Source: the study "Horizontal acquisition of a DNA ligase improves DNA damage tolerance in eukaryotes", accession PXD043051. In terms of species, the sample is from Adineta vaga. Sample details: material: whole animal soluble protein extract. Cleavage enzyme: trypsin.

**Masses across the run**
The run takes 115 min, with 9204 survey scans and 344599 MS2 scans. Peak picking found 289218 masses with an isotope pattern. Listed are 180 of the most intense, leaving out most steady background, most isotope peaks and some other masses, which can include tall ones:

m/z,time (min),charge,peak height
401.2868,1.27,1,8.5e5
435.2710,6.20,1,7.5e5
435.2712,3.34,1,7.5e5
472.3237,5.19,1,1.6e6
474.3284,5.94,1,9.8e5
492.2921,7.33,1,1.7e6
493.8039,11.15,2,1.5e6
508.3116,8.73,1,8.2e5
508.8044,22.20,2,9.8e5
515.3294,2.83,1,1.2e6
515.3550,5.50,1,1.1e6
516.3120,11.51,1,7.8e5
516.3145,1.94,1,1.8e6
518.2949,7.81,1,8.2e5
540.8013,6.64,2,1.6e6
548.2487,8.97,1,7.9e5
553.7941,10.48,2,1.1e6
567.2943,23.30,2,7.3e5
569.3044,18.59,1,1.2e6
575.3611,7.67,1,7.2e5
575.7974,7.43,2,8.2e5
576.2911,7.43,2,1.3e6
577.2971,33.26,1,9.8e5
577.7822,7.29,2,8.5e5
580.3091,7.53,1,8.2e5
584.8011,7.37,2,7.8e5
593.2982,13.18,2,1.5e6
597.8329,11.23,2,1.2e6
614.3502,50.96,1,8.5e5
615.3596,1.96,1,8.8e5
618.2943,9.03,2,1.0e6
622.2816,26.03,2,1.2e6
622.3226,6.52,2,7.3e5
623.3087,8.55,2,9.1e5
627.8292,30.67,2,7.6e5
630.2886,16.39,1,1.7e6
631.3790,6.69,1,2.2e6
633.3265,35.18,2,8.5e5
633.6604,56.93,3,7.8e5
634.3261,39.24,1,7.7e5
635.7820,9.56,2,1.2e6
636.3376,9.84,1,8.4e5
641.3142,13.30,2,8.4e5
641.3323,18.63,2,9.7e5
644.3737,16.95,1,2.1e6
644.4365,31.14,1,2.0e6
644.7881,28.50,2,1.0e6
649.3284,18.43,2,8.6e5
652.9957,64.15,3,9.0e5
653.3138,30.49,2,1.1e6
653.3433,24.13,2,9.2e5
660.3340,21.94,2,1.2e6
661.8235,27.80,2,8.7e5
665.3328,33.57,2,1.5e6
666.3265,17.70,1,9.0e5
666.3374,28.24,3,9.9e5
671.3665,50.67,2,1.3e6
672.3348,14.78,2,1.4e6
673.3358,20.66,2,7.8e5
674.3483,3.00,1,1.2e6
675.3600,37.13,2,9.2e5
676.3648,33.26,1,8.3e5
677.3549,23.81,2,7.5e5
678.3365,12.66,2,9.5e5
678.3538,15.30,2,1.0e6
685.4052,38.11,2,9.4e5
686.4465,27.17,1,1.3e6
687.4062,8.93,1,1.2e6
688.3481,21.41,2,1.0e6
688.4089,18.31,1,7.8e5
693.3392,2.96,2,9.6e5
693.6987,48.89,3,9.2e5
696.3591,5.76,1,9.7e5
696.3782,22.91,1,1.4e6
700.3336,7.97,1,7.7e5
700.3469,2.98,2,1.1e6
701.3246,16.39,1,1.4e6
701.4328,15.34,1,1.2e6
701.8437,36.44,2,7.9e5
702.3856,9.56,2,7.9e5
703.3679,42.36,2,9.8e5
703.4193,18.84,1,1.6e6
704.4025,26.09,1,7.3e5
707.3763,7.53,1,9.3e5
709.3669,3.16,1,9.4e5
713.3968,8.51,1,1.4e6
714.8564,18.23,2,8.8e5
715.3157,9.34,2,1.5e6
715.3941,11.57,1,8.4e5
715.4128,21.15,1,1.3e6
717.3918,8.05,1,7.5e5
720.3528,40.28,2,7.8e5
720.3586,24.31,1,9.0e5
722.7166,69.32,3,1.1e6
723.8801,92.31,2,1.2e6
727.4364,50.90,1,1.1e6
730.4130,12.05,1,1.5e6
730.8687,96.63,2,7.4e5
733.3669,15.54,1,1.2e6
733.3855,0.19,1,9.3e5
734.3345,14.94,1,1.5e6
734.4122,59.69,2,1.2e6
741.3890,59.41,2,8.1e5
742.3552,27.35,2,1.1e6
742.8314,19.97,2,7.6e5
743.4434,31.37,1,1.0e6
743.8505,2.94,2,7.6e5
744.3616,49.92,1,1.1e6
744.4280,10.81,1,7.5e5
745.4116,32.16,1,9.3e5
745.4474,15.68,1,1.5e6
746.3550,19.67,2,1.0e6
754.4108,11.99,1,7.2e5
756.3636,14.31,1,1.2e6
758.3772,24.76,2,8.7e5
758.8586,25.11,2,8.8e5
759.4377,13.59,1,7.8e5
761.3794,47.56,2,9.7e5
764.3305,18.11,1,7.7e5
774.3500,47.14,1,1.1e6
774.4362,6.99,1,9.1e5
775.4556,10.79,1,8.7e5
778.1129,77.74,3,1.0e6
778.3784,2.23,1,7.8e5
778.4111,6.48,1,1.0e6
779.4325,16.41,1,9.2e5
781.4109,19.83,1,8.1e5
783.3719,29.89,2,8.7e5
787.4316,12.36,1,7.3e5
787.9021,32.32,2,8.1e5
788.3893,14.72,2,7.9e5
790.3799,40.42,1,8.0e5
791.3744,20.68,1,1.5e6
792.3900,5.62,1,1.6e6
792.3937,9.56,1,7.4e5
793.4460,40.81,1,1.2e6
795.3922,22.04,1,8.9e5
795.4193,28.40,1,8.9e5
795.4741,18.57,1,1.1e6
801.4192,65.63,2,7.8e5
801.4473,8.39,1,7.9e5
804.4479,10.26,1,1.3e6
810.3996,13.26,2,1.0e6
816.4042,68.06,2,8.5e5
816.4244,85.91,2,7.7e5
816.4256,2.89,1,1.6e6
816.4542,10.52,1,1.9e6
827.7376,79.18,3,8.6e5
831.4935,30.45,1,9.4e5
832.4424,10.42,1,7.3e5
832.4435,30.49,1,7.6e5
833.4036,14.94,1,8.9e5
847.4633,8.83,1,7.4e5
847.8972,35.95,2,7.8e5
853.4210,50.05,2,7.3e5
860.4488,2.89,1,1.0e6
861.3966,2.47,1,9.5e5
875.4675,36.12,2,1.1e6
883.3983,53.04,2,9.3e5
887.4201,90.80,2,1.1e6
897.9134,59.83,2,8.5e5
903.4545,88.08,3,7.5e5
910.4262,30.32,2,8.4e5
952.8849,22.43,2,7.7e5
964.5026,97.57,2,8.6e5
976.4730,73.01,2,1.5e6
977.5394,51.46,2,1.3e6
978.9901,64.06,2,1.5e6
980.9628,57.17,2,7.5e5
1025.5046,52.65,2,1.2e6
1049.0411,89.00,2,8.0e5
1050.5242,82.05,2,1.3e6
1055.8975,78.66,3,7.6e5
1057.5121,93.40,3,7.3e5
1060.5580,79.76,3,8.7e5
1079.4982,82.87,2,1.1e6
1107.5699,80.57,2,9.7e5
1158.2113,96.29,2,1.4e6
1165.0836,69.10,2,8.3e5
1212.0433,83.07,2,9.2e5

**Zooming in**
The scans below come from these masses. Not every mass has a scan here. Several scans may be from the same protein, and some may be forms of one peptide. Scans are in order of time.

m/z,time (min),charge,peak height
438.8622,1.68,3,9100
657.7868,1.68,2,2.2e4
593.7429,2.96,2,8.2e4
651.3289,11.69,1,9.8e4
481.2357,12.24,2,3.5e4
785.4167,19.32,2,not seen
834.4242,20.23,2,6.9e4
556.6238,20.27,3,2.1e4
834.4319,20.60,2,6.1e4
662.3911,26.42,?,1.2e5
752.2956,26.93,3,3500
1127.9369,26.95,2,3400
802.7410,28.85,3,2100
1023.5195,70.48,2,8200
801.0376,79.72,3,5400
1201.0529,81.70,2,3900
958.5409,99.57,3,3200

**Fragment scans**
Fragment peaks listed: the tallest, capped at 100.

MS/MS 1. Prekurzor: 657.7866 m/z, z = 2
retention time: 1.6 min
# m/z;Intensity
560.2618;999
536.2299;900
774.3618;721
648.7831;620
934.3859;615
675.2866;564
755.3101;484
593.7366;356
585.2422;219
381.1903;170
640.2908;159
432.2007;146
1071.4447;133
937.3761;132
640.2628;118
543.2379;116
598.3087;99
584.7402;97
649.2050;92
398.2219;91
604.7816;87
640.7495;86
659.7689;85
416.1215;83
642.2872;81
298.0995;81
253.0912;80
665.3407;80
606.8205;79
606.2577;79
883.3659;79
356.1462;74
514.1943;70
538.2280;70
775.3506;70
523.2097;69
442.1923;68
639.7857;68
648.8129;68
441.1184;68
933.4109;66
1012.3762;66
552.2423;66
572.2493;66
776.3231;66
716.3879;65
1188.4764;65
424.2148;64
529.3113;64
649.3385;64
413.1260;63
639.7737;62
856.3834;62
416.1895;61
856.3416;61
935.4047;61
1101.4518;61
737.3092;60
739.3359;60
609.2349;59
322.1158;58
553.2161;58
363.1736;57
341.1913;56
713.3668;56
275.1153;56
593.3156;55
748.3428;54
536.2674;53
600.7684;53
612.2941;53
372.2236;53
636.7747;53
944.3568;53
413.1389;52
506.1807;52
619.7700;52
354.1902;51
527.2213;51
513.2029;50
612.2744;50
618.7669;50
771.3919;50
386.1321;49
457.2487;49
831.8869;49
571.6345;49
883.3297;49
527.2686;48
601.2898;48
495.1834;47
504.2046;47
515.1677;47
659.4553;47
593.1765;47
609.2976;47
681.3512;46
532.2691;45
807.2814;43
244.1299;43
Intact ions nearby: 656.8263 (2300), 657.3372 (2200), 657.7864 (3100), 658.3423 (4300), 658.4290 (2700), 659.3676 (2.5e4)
Proposed sequence: KDHC(+57.02)AE(+14.02)QPC(+57.02)R (probable)
Matched peaks:
* 244.1299 = b2
* 253.0912 = internal DH
* 298.0995 = internal HC(+57.02)
* 363.1736 = b3-H2O
* 381.1903 = b3
* 413.1260 = internal DHC(+57.02)
* 432.2007 = y3
* 442.1923 = b7²⁺
* 523.2097 = b4-H2O
* 527.2213 = y8-H2O²⁺
* 536.2299 = y8²⁺
* 543.2379 = y4-NH3
* 560.2618 = y4
* 584.7402 = y9-H2O²⁺
* 593.7366 = y9²⁺
* 648.7831 = p-H2O²⁺
* 737.3092 = b6-H2O
* 755.3101 = b6
* 774.3618 = y6
* 883.3659 = b7
* 934.3859 = y7
* 1071.4447 = y8

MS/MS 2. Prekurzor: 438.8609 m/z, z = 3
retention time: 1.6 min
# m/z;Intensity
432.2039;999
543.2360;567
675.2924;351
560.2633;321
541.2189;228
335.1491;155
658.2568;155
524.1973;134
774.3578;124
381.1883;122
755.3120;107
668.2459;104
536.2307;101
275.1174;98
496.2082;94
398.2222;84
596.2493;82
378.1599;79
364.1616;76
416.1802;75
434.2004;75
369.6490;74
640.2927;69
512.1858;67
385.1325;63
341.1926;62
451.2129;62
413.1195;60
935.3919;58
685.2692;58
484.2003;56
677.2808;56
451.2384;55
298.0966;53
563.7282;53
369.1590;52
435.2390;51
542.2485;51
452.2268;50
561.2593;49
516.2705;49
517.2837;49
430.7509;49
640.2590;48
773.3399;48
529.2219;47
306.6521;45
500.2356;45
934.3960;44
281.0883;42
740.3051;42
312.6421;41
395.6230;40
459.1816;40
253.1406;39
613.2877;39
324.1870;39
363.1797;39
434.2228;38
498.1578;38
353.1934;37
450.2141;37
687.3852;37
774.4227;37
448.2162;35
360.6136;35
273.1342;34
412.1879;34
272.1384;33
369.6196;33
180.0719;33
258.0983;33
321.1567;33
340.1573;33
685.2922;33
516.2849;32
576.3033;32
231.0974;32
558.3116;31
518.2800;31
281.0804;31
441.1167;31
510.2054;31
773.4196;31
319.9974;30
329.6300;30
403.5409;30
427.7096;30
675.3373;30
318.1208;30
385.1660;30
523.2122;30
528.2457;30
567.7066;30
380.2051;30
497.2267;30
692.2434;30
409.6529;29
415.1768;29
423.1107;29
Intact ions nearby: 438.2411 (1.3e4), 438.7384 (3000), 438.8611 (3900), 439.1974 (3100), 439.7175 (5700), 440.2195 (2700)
Same neutral mass as scan 1, at another charge and at about the same time. Recurring here: scan 1's b3, b6, y3, y4, y6, y7 and y8²⁺.
Proposed sequence: KDHC(+57.02)AE(+14.02)QPC(+57.02)R (probable)
Matched peaks:
* 298.0966 = internal HC(+57.02)
* 318.1208 = y2-NH3
* 335.1491 = y2
* 353.1934 = a3
* 363.1797 = b3-H2O
* 364.1616 = b3-NH3
* 369.1590 = b6-H2O²⁺
* 369.6490 = b6-NH3²⁺
* 378.1599 = b6²⁺
* 381.1883 = b3
* 415.1768 = y3-NH3
* 432.2039 = y3
* 459.1816 = y7-NH3²⁺
* 523.2122 = b4-H2O
* 524.1973 = b4-NH3
* 536.2307 = y8²⁺
* 541.2189 = b4
* 542.2485 = y4-H2O
* 543.2360 = y4-NH3
* 560.2633 = y4
* 755.3120 = b6
* 774.3578 = y6
* 934.3960 = y7

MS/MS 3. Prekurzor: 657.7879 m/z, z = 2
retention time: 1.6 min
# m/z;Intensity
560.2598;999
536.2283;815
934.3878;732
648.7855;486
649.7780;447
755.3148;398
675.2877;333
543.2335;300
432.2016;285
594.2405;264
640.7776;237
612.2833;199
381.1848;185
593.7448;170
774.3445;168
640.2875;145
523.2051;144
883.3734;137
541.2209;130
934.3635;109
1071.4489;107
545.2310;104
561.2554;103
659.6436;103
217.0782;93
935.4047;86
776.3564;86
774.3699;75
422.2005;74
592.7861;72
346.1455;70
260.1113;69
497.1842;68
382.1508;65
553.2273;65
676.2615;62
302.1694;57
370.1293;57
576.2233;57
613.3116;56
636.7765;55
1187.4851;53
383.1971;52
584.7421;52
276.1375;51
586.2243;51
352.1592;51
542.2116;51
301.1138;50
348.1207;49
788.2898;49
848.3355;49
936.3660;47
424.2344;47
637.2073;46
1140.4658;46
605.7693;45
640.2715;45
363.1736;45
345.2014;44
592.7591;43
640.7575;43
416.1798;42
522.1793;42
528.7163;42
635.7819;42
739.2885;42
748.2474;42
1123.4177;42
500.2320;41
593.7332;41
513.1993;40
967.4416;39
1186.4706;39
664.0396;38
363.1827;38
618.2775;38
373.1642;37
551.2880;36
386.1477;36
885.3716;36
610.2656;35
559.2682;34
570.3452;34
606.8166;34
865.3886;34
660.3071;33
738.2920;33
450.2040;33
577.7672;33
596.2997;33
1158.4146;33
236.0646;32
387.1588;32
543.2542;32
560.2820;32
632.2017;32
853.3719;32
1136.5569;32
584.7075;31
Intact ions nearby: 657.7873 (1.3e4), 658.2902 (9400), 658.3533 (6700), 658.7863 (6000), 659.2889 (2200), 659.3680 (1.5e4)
Same neutral mass as scan 2, at another charge and at about the same time. Shared peaks include scan 2's b3, b4, b6, y3, y4, y6, y7 and y8²⁺.
Proposed sequence: KDHC(+57.02)AE(+14.02)QPC(+57.02)R (probable)
Matched peaks:
* 352.1592 = y5²⁺
* 363.1736 = b3-H2O
* 381.1848 = b3
* 386.1477 = internal QPC(+57.02)
* 432.2016 = y3
* 523.2051 = b4-H2O
* 536.2283 = y8²⁺
* 541.2209 = b4
* 543.2335 = y4-NH3
* 560.2598 = y4
* 584.7421 = y9-H2O²⁺
* 593.7448 = y9²⁺
* 594.2405 = b5-H2O
* 648.7855 = p-H2O²⁺
* 738.2920 = b6-NH3
* 755.3148 = b6
* 774.3445 = y6
* 883.3734 = b7
* 934.3878 = y7
* 1071.4489 = y8
* 1123.4177 = b9-NH3
* 1140.4658 = b9
* 1186.4706 = y9

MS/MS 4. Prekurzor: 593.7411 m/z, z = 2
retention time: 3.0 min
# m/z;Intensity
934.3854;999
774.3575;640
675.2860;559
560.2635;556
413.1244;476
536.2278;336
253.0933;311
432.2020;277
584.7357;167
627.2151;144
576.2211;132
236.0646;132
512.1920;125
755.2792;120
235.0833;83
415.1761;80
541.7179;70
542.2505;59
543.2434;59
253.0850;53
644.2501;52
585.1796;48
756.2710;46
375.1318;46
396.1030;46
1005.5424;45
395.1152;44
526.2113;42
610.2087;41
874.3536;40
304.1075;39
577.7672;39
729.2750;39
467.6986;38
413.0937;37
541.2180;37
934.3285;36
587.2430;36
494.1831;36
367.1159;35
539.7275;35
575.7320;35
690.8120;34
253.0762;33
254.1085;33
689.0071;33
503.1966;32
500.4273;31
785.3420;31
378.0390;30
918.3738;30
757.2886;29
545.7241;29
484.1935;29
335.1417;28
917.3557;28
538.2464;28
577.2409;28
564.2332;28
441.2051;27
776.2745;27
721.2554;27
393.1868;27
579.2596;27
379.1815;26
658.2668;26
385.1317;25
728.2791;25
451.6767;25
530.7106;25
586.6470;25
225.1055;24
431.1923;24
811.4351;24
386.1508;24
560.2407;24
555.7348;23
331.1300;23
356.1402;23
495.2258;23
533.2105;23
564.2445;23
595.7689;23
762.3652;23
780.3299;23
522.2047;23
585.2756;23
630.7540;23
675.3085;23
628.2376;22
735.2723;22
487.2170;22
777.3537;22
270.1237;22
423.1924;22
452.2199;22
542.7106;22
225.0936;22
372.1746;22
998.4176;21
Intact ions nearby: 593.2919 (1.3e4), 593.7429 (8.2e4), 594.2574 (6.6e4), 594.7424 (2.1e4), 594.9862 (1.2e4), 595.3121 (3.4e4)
Relative to scan 1, the neutral mass is about 128.09 Da lighter. Recurring here: scan 1's y3, y4, y6, y7 and y8²⁺. Shifted by that mass: scan 1's b3 to 253.0933 (b2 here), b6 to 627.2151 (b5 here), b7 to 755.2792 (b6 here).
Proposed sequence: DHC(+57.02)AE(+14.02)QPC(+57.02)R (probable)
Matched peaks:
* 235.0833 = b2-H2O
* 253.0933 = b2
* 375.1318 = internal C(+57.02)AE(+14.02)
* 385.1317 = a3
* 386.1508 = internal QPC(+57.02)
* 395.1152 = b3-H2O
* 413.1244 = b3
* 415.1761 = y3-NH3
* 432.2020 = y3
* 467.6986 = y7²⁺
* 503.1966 = internal C(+57.02)AE(+14.02)Q
* 512.1920 = internal HC(+57.02)AE(+14.02)
* 536.2278 = y8²⁺
* 542.2505 = y4-H2O
* 560.2635 = y4
* 584.7357 = p-H2O²⁺
* 627.2151 = b5
* 755.2792 = b6
* 774.3575 = y6
* 917.3557 = y7-NH3
* 934.3854 = y7

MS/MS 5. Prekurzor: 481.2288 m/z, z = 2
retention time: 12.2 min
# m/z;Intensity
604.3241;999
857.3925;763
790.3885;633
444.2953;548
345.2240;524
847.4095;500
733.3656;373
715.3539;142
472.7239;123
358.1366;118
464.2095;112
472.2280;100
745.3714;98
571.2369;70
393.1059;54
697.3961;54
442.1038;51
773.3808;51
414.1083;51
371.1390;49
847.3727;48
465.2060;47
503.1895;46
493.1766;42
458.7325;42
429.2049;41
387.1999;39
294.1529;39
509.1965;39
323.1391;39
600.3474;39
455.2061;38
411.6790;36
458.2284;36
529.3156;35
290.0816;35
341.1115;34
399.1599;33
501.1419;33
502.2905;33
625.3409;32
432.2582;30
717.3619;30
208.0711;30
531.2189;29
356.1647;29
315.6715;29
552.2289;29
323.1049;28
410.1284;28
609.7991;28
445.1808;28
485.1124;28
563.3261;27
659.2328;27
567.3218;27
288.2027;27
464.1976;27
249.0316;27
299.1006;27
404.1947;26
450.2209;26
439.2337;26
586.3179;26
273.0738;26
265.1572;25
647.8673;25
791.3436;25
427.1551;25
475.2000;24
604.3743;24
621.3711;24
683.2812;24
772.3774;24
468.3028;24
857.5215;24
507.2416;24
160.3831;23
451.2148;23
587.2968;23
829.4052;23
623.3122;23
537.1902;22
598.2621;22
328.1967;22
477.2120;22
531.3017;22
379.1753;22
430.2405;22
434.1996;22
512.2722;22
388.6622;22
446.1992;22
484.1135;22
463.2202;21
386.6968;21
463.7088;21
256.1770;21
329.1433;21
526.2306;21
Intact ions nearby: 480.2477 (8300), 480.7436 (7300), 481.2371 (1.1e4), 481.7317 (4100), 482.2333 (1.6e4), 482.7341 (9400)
Proposed sequence: NGGEC(+57.02)VGLR (confident)
Matched peaks:
* 288.2027 = y2
* 290.0816 = internal EC(+57.02)
* 294.1529 = y5-NH3²⁺
* 328.1967 = y3-NH3
* 341.1115 = b4-NH3
* 345.2240 = y3
* 358.1366 = b4
* 386.6968 = y7-H2O²⁺
* 444.2953 = y4
* 472.2280 = p-H2O²⁺
* 501.1419 = b5-NH3
* 587.2968 = y5-NH3
* 604.3241 = y5
* 715.3539 = y6-H2O
* 733.3656 = y6
* 772.3774 = y7-H2O
* 790.3885 = y7
* 829.4052 = y8-H2O
* 847.4095 = y8

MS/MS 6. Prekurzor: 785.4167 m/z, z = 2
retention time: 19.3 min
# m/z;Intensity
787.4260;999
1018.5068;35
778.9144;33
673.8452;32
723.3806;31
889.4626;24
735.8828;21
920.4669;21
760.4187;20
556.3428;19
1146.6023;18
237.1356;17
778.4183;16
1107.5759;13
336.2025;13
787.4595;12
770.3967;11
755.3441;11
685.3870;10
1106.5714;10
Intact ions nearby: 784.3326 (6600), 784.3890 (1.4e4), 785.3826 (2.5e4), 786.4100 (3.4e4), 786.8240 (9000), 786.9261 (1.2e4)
Proposed sequence: VHVQSVVQTETQSK (probable)
Matched peaks:
* 237.1356 = b2
* 336.2025 = b3
* 735.8828 = y13²⁺
* 920.4669 = y8
* 1106.5714 = y10
* 1107.5759 = b10

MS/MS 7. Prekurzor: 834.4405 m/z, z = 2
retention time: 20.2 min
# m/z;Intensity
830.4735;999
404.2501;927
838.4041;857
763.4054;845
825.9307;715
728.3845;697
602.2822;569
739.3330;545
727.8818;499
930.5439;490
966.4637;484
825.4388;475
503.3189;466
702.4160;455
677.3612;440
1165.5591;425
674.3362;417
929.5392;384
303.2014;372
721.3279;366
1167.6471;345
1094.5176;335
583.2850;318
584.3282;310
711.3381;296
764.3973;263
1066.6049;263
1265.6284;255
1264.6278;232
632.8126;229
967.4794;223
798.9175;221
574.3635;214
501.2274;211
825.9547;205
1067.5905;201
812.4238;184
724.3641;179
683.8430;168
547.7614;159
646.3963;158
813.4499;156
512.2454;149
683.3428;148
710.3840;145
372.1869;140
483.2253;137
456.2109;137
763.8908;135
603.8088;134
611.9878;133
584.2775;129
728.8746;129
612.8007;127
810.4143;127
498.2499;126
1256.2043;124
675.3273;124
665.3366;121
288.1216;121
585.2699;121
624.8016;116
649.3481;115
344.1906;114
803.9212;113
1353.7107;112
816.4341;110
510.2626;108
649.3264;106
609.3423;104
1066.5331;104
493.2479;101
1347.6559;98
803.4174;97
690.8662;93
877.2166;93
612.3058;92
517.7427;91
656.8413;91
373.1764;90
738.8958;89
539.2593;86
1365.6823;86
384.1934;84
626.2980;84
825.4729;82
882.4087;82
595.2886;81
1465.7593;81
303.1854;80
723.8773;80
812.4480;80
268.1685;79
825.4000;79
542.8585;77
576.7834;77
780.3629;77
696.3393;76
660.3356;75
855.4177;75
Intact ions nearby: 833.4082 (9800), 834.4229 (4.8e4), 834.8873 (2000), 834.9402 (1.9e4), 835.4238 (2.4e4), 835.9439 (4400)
Proposed sequence: AAATGETHVQGAAVTVGK (confident)
Matched peaks:
* 303.2014 = y3
* 344.1906 = a5
* 372.1869 = b5
* 404.2501 = y4
* 483.2253 = b6-H2O
* 501.2274 = b6
* 503.3189 = y5
* 512.2454 = b11²⁺
* 539.2593 = b12-NH3²⁺
* 547.7614 = b12²⁺
* 574.3635 = y6
* 583.2850 = b13²⁺
* 584.2775 = b7-H2O
* 584.3282 = y12²⁺
* 602.2822 = b7
* 632.8126 = b14²⁺
* 674.3362 = b15-H2O²⁺
* 677.3612 = y14²⁺
* 683.3428 = b15²⁺
* 683.8430 = b15²⁺ iso1
* 702.4160 = y8
* 711.3381 = a8
* 721.3279 = b8-H2O
* 723.8773 = b16-H2O²⁺
* 724.3641 = b16-NH3²⁺
* 727.8818 = y15²⁺
* 728.3845 = y15²⁺ iso1
* 739.3330 = b8
* 763.4054 = y16²⁺
* 798.9175 = y17²⁺
* 810.4143 = a9
* 813.4499 = y9-NH3
* 825.4388 = p-H2O²⁺
* 825.9307 = p-NH3²⁺
* 830.4735 = y9
* 838.4041 = b9
* 929.5392 = y10
* 966.4637 = b10
* 1066.5331 = a12
* 1066.6049 = y11
* 1094.5176 = b12
* 1165.5591 = b13
* 1167.6471 = y12
* 1264.6278 = b14
* 1265.6284 = b14 iso1
* 1347.6559 = b15-H2O
* 1353.7107 = y14
* 1365.6823 = b15

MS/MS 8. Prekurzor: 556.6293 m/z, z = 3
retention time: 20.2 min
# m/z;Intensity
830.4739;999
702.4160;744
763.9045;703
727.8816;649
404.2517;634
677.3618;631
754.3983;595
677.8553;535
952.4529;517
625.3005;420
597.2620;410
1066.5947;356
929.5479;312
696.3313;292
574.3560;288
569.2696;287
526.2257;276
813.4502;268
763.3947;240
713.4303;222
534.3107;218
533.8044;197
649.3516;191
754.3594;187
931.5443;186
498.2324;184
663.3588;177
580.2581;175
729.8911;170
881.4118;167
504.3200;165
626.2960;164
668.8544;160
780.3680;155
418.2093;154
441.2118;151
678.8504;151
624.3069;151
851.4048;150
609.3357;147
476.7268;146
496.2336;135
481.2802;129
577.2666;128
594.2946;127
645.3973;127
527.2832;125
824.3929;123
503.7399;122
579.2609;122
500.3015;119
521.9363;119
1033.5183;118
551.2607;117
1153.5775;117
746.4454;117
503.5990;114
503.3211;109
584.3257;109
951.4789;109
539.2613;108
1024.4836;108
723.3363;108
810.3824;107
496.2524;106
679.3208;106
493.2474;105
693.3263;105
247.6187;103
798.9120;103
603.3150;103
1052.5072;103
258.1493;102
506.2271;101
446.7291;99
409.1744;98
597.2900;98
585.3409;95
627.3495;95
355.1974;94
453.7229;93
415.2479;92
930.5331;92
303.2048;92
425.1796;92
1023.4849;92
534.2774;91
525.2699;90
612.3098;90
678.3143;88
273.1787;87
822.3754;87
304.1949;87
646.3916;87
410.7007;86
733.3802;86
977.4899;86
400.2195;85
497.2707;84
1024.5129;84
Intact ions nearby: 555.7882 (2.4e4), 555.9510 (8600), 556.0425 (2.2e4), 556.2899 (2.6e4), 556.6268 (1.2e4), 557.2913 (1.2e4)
The same neutral mass as scan 7, at another charge and at about the same time. Recurring here: that scan's y9, y10, y11, y12²⁺, y14²⁺, y15²⁺, y16²⁺ and y17²⁺.
Proposed sequence: AAATGETHVQGAAVTVGK (confident)
Matched peaks:
* 303.2048 = y3
* 404.2517 = y4
* 410.7007 = b9-H2O²⁺
* 425.1796 = internal GETH
* 503.3211 = y5
* 503.7399 = b11-NH3²⁺
* 533.8044 = y11²⁺
* 534.3107 = y11²⁺ iso1
* 539.2613 = b12-NH3²⁺
* 574.3560 = y6
* 584.3257 = y12²⁺
* 624.3069 = b14-NH3²⁺
* 645.3973 = y7
* 668.8544 = y14-NH3²⁺
* 677.3618 = y14²⁺
* 702.4160 = y8
* 727.8816 = y15²⁺
* 754.3983 = y16-H2O²⁺
* 763.3947 = y16²⁺
* 798.9120 = y17²⁺
* 813.4502 = y9-NH3
* 830.4739 = y9
* 929.5479 = y10
* 1023.4849 = b11
* 1024.4836 = b11 iso1
* 1066.5947 = y11

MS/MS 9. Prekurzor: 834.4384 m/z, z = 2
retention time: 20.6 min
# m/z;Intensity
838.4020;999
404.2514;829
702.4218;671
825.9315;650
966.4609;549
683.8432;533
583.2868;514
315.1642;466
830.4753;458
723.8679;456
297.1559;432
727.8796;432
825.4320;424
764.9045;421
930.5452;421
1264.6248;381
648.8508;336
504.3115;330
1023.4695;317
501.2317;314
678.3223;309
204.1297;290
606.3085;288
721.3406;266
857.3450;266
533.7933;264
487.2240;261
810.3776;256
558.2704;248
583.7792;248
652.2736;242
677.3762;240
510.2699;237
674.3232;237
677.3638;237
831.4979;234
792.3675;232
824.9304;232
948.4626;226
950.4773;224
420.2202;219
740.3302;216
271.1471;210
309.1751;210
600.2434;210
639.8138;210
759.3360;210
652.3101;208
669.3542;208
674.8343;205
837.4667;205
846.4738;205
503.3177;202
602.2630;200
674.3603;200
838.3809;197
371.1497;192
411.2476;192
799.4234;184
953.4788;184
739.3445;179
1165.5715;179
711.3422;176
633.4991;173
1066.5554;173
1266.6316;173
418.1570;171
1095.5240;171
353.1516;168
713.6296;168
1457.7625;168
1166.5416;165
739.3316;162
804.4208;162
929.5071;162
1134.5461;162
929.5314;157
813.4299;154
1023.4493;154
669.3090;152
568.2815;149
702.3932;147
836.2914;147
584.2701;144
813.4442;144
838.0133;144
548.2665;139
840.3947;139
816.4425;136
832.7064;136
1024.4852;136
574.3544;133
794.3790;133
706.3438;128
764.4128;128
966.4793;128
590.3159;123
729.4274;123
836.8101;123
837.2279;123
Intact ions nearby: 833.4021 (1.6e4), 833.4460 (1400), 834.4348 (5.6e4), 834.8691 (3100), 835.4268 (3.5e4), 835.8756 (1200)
The same neutral mass as scan 8, in a different charge state and at about the same time. Recurring here: that scan's y5, y6, y8, y9, y10, y11²⁺, y14²⁺ and y15²⁺.
Proposed sequence: AAATGETHVQGAAVTVGK (confident)
Matched peaks:
* 297.1559 = b4-H2O
* 315.1642 = b4
* 404.2514 = y4
* 501.2317 = b6
* 503.3177 = y5
* 533.7933 = y11²⁺
* 574.3544 = y6
* 583.2868 = b13²⁺
* 584.2701 = b7-H2O
* 648.8508 = y13²⁺
* 674.3232 = b15-H2O²⁺
* 674.8343 = b15-NH3²⁺
* 677.3638 = y14²⁺
* 702.4218 = y8
* 711.3422 = a8
* 721.3406 = b8-H2O
* 723.8679 = b16-H2O²⁺
* 727.8796 = y15²⁺
* 739.3316 = b8
* 813.4442 = y9-NH3
* 825.4320 = p-H2O²⁺
* 825.9315 = p-NH3²⁺
* 830.4753 = y9
* 838.4020 = b9
* 929.5314 = y10
* 948.4626 = b10-H2O
* 966.4609 = b10
* 1023.4695 = b11
* 1165.5715 = b13
* 1264.6248 = b14

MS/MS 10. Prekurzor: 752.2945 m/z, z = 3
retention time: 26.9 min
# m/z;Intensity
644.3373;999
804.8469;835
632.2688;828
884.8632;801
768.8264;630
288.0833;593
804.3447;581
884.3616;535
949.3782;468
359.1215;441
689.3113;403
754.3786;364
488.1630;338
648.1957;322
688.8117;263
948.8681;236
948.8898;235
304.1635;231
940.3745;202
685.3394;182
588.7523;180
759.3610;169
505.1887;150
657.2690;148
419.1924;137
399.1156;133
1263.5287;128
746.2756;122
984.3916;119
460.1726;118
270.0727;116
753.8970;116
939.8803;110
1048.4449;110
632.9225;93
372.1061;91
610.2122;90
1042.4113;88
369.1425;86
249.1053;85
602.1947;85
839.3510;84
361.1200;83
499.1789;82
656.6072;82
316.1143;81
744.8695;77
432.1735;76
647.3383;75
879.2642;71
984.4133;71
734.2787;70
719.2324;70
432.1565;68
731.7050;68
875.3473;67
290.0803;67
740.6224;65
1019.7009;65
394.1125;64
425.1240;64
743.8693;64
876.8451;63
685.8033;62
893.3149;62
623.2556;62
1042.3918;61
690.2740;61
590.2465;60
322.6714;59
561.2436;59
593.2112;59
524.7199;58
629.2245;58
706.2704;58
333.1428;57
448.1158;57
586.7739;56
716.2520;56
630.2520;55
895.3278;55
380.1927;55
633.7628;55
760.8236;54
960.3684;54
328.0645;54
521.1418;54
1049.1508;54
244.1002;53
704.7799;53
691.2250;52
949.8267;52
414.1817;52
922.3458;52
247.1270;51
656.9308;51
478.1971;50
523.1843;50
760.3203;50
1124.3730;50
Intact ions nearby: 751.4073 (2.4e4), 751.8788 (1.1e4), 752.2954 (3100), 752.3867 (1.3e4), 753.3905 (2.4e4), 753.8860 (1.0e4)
Proposed sequence: DGDAEC(+57.02)AC(+57.02)VTQC(+57.02)EDPKDER (confident)
Matched peaks:
* 270.0727 = b3-H2O
* 288.0833 = b3
* 290.0803 = internal EC(+57.02)
* 304.1635 = y2
* 316.1143 = internal DAE
* 322.6714 = y5²⁺
* 359.1215 = b4
* 361.1200 = internal AEC(+57.02)
* 419.1924 = y3
* 432.1565 = internal AEC(+57.02)A
* 488.1630 = b5
* 524.7199 = y8²⁺
* 588.7523 = y9²⁺
* 644.3373 = y5
* 648.1957 = b6
* 656.6072 = y16³⁺
* 688.8117 = y11²⁺
* 689.3113 = y11²⁺ iso1
* 719.2324 = b7
* 759.3610 = y6
* 760.3203 = y12-NH3²⁺
* 760.8236 = y12-NH3²⁺ iso1
* 768.8264 = y12²⁺
* 804.3447 = y13²⁺
* 804.8469 = y13²⁺ iso1
* 875.3473 = y14-H2O²⁺
* 879.2642 = b8
* 884.3616 = y14²⁺
* 884.8632 = y14²⁺ iso1
* 939.8803 = y15-H2O²⁺
* 940.3745 = y15-NH3²⁺
* 948.8898 = y15²⁺
* 984.3916 = y16²⁺
* 1048.4449 = y8

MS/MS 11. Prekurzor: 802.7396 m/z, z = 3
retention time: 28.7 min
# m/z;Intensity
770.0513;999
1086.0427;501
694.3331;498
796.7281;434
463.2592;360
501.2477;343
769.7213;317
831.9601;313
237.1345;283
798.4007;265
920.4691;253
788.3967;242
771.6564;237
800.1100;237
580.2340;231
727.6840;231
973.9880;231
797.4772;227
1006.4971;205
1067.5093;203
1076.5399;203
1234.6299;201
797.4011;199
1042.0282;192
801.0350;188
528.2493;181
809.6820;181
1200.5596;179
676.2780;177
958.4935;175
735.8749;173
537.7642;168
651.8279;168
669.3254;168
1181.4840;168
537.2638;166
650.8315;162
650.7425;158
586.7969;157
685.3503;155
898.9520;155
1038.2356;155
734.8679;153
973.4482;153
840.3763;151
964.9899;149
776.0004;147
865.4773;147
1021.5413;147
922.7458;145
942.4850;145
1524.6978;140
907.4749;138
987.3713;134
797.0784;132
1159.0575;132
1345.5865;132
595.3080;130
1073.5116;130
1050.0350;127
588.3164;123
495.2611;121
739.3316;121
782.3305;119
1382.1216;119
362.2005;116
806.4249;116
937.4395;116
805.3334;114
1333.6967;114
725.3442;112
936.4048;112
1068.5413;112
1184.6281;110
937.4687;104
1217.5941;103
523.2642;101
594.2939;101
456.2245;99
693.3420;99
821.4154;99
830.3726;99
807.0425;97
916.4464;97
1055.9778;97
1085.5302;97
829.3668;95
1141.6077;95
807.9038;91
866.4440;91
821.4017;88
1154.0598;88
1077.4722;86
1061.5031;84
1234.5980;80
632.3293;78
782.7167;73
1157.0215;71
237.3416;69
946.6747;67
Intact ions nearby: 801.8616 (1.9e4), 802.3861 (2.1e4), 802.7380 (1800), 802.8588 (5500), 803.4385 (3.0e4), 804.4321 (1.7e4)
Against scan 6, this peptide measures about 836.38 Da heavier. The peaks in common include scan 6's b2, y8 and y13²⁺.
Proposed sequence: VHSAQAENVHVQSVVQTETQSK (confident)
Matched peaks:
* 237.1345 = b2
* 362.2005 = y3
* 463.2592 = y4
* 523.2642 = b5
* 528.2493 = b10-H2O²⁺
* 537.2638 = b10²⁺
* 537.7642 = b10²⁺ iso1
* 586.7969 = b11²⁺
* 594.2939 = b6
* 650.8315 = b12²⁺
* 693.3420 = y6
* 694.3331 = b13²⁺
* 734.8679 = b14-H2O²⁺
* 735.8749 = y13²⁺
* 769.7213 = y21³⁺
* 796.7281 = p-H2O³⁺
* 797.0784 = p-NH3³⁺
* 821.4017 = y7
* 898.9520 = b17-H2O²⁺
* 920.4691 = y8
* 942.4850 = y17²⁺
* 1006.4971 = y18²⁺
* 1042.0282 = y19²⁺
* 1073.5116 = b10
* 1076.5399 = y20-H2O²⁺
* 1085.5302 = y20²⁺
* 1154.0598 = y21²⁺
* 1217.5941 = y11-NH3
* 1234.6299 = y11
* 1333.6967 = y12

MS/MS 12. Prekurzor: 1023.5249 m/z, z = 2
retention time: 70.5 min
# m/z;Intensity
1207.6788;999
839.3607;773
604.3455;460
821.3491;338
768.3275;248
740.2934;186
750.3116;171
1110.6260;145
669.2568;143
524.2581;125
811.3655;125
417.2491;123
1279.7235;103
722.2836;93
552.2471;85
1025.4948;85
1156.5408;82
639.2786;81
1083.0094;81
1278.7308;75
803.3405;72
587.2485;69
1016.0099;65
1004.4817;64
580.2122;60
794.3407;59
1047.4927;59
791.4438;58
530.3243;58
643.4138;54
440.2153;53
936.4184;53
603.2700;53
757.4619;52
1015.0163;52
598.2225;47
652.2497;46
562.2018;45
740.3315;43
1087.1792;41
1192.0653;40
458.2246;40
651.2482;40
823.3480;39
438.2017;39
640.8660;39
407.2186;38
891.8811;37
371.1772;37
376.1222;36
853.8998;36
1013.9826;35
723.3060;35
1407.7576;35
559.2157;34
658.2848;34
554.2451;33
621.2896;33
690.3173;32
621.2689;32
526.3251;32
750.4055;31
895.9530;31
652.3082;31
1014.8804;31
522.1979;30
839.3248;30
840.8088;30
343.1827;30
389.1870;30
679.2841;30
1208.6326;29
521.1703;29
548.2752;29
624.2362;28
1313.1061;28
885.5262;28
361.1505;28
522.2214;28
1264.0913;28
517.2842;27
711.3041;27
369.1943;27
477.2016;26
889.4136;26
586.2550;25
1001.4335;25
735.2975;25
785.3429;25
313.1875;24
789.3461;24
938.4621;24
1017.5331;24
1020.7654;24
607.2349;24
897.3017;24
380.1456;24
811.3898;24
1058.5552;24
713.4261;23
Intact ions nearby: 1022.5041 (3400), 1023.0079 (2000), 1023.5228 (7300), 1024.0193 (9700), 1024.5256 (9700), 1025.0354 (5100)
Proposed sequence: AVSMYSEAPPGAQNLIELR (confident)
Matched peaks:
* 371.1772 = b4-H2O
* 380.1456 = internal YSE
* 389.1870 = b4
* 417.2491 = y3
* 530.3243 = y4
* 552.2471 = b5
* 604.3455 = y11²⁺
* 621.2689 = b6-H2O
* 639.2786 = b6
* 643.4138 = y5
* 740.3315 = a7
* 750.3116 = b7-H2O
* 757.4619 = y6
* 768.3275 = b7
* 811.3655 = a8
* 821.3491 = b8-H2O
* 839.3607 = b8
* 885.5262 = y7
* 936.4184 = b9
* 938.4621 = y17²⁺
* 1015.0163 = p-NH3²⁺
* 1110.6260 = y10
* 1207.6788 = y11
* 1278.7308 = y12
* 1279.7235 = y12 iso1
* 1407.7576 = y13

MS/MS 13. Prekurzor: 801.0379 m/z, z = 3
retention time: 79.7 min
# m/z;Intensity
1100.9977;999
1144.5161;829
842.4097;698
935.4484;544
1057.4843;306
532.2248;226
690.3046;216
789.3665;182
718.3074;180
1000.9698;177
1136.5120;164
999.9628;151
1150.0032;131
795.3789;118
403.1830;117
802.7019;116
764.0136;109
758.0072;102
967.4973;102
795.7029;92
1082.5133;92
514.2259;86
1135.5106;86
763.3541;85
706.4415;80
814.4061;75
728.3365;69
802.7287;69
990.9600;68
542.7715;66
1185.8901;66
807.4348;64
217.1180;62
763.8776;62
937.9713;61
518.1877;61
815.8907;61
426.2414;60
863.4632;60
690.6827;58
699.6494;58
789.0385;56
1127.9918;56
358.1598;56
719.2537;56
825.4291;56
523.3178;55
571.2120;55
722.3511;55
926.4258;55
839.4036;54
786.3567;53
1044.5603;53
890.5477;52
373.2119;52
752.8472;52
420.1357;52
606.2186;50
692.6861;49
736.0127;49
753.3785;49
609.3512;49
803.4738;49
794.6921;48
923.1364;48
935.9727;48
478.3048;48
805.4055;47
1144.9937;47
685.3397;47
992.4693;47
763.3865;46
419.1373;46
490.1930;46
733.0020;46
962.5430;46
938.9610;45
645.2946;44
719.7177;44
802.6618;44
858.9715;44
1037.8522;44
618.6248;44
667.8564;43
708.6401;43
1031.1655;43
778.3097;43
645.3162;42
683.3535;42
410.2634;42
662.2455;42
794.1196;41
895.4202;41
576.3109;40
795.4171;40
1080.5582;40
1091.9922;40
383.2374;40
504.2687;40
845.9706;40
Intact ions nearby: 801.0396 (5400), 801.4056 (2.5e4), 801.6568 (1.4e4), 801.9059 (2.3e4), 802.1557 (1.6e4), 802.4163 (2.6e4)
Proposed sequence: ISSDEWGTC(+57.02)LGLDKDDMAFLK (confident)
Matched peaks:
* 403.1830 = b4
* 478.3048 = y4
* 518.1877 = internal SDEW
* 532.2248 = b5
* 609.3512 = y5
* 683.3535 = y12²⁺
* 718.3074 = b6
* 763.3865 = y13²⁺
* 795.3789 = p-NH3³⁺
* 839.4036 = y7
* 842.4097 = y15²⁺
* 926.4258 = y16-H2O²⁺
* 935.4484 = y16²⁺
* 967.4973 = y8
* 990.9600 = y17-H2O²⁺
* 999.9628 = y17²⁺
* 1057.4843 = y18²⁺
* 1082.5133 = y9
* 1091.9922 = y19-H2O²⁺
* 1100.9977 = y19²⁺
* 1127.9918 = b20²⁺
* 1135.5106 = y20-H2O²⁺
* 1144.5161 = y20²⁺

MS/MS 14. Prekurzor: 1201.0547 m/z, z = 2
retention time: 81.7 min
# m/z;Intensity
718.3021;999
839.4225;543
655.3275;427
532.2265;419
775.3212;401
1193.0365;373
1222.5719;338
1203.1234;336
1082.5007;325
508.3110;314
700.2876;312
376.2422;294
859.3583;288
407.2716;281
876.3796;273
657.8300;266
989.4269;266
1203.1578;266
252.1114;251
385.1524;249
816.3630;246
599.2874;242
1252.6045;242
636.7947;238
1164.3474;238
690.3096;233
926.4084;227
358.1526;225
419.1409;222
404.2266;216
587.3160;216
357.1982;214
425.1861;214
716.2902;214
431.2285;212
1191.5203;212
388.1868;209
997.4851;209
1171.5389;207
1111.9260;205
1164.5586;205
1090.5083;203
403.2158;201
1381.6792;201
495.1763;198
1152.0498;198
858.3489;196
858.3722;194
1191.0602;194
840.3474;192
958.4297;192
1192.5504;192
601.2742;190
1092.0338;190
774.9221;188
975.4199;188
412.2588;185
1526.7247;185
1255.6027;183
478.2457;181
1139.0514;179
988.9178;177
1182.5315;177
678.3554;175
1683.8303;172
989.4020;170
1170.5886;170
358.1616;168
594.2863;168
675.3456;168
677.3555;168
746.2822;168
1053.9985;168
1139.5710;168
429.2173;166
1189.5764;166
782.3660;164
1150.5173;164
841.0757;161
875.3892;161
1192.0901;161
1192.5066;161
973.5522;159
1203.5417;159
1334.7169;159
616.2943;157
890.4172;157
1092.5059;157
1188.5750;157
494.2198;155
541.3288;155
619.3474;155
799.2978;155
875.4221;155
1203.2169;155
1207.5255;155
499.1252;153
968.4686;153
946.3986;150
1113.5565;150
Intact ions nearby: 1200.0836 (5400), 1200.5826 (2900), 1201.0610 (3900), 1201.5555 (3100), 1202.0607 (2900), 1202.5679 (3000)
Same neutral mass as scan 13, at another charge, but 2 min later. The peaks in common include scan 13's b5, b6 and y9.
Proposed sequence: ISSDEWGTC(+57.02)LGLDKDDMAFLK (probable)
Matched peaks:
* 407.2716 = y3
* 532.2265 = b5
* 690.3096 = a6
* 700.2876 = b6-H2O
* 718.3021 = b6
* 775.3212 = b7
* 858.3722 = b8-H2O
* 876.3796 = b8
* 988.9178 = b18-H2O²⁺
* 989.4020 = b18-NH3²⁺
* 989.4269 = b18-H2O²⁺ iso1
* 1082.5007 = y9
* 1092.5059 = y19-NH3²⁺
* 1192.5504 = p-NH3²⁺
* 1252.6045 = y11
* 1683.8303 = y15

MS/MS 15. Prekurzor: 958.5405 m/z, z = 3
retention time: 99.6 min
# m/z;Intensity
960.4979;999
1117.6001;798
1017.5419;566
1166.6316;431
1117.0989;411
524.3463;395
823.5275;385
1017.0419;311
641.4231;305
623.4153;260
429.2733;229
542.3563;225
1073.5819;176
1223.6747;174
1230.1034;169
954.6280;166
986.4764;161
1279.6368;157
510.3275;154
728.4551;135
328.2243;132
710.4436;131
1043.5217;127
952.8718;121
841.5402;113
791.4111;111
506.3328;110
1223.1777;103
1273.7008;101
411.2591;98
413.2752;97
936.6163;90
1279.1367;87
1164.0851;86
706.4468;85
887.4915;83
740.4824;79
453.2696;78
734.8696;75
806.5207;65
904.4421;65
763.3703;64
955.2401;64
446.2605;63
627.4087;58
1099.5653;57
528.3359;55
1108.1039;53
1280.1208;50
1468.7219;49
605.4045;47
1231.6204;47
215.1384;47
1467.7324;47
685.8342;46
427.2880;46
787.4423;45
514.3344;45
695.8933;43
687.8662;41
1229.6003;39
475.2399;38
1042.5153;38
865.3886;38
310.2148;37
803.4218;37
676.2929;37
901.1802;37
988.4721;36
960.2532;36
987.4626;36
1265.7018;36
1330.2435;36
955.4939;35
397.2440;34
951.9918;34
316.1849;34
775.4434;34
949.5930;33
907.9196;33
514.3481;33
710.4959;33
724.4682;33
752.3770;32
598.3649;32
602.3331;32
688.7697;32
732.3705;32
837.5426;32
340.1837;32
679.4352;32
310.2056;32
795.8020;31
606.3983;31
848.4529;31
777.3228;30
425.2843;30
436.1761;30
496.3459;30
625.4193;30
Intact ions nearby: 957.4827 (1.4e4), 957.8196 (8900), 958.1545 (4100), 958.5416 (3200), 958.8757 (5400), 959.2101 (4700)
Proposed sequence: TLLSLLSIVTVTTKAEVQAHQHTRAR (probable)
Matched peaks:
* 215.1384 = b2
* 310.2148 = b3-H2O
* 328.2243 = b3
* 397.2440 = b4-H2O
* 413.2752 = internal LSIV
* 427.2880 = internal LLSL
* 510.3275 = b5-H2O
* 528.3359 = b5
* 602.3331 = y10²⁺
* 623.4153 = b6-H2O
* 641.4231 = b6
* 710.4436 = b7-H2O
* 728.4551 = b7
* 823.5275 = b8-H2O
* 841.5402 = b8
* 952.8718 = p-NH3³⁺
* 1017.0419 = y18²⁺
* 1017.5419 = y18²⁺ iso1
* 1073.5819 = y19²⁺
* 1108.1039 = y20-H2O²⁺
* 1117.0989 = y20²⁺
* 1117.6001 = y20²⁺ iso1
* 1273.7008 = y23²⁺
* 1330.2435 = y24²⁺

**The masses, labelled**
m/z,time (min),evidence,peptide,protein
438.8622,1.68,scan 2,KDHC(+57.02)AE(+14.02)QPC(+57.02)R,EGF-like domain-containing protein (A0A815NEJ9)
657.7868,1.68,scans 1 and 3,KDHC(+57.02)AE(+14.02)QPC(+57.02)R,EGF-like domain-containing protein (A0A815NEJ9)
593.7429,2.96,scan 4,DHC(+57.02)AE(+14.02)QPC(+57.02)R,EGF-like domain-containing protein (A0A815NEJ9)
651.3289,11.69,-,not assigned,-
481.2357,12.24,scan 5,NGGEC(+57.02)VGLR,EGF-like domain-containing protein (A0A815NEJ9)
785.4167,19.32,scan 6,VHVQSVVQTETQSK,Uncharacterized protein (A0A818LXJ6)
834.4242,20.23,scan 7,AAATGETHVQGAAVTVGK,Uncharacterized protein (A0A818LXJ6)
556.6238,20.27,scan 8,AAATGETHVQGAAVTVGK,Uncharacterized protein (A0A818LXJ6)
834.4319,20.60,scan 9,AAATGETHVQGAAVTVGK,Uncharacterized protein (A0A818LXJ6)
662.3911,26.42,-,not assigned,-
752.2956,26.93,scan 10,DGDAEC(+57.02)AC(+57.02)VTQC(+57.02)EDPKDER,EF-hand domain-containing protein (A0A813VAX2)
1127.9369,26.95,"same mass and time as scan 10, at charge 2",DGDAEC(+57.02)AC(+57.02)VTQC(+57.02)EDPKDER,EF-hand domain-containing protein (A0A813VAX2)
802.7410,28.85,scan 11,VHSAQAENVHVQSVVQTETQSK,Uncharacterized protein (A0A818LXJ6)
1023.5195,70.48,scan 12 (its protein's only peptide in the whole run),AVSMYSEAPPGAQNLIELR,Uncharacterized protein (A0A814FIH8) (rests on one peptide)
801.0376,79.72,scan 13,ISSDEWGTC(+57.02)LGLDKDDMAFLK,EF-hand domain-containing protein (A0A813VAX2)
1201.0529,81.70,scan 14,ISSDEWGTC(+57.02)LGLDKDDMAFLK,EF-hand domain-containing protein (A0A813VAX2)
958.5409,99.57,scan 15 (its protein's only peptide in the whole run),TLLSLLSIVTVTTKAEVQAHQHTRAR,Gamma-aminobutyric acid receptor subunit beta (A0A813VMI7) (rests on one peptide)

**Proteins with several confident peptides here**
- Scans 1, 2, 3, 4 and 5: 3 peptides of EGF-like domain-containing protein (EDS130_LOCUS20142, A0A815NEJ9, Adineta ricciae). These scans cover residues 182-200 of its 265 residues.
- Scans 6, 7, 8, 9 and 11: 3 peptides of Uncharacterized protein (IZO911_LOCUS29345, A0A818LXJ6, Adineta steineri). These scans cover residues 17-38 and 207-224 of its 248 residues.
- Scans 10, 13 and 14: 2 peptides of EF-hand domain-containing protein (BJG266_LOCUS6994, A0A813VAX2, Adineta steineri). These scans cover residues 64-82 and 240-260 of its 265 residues.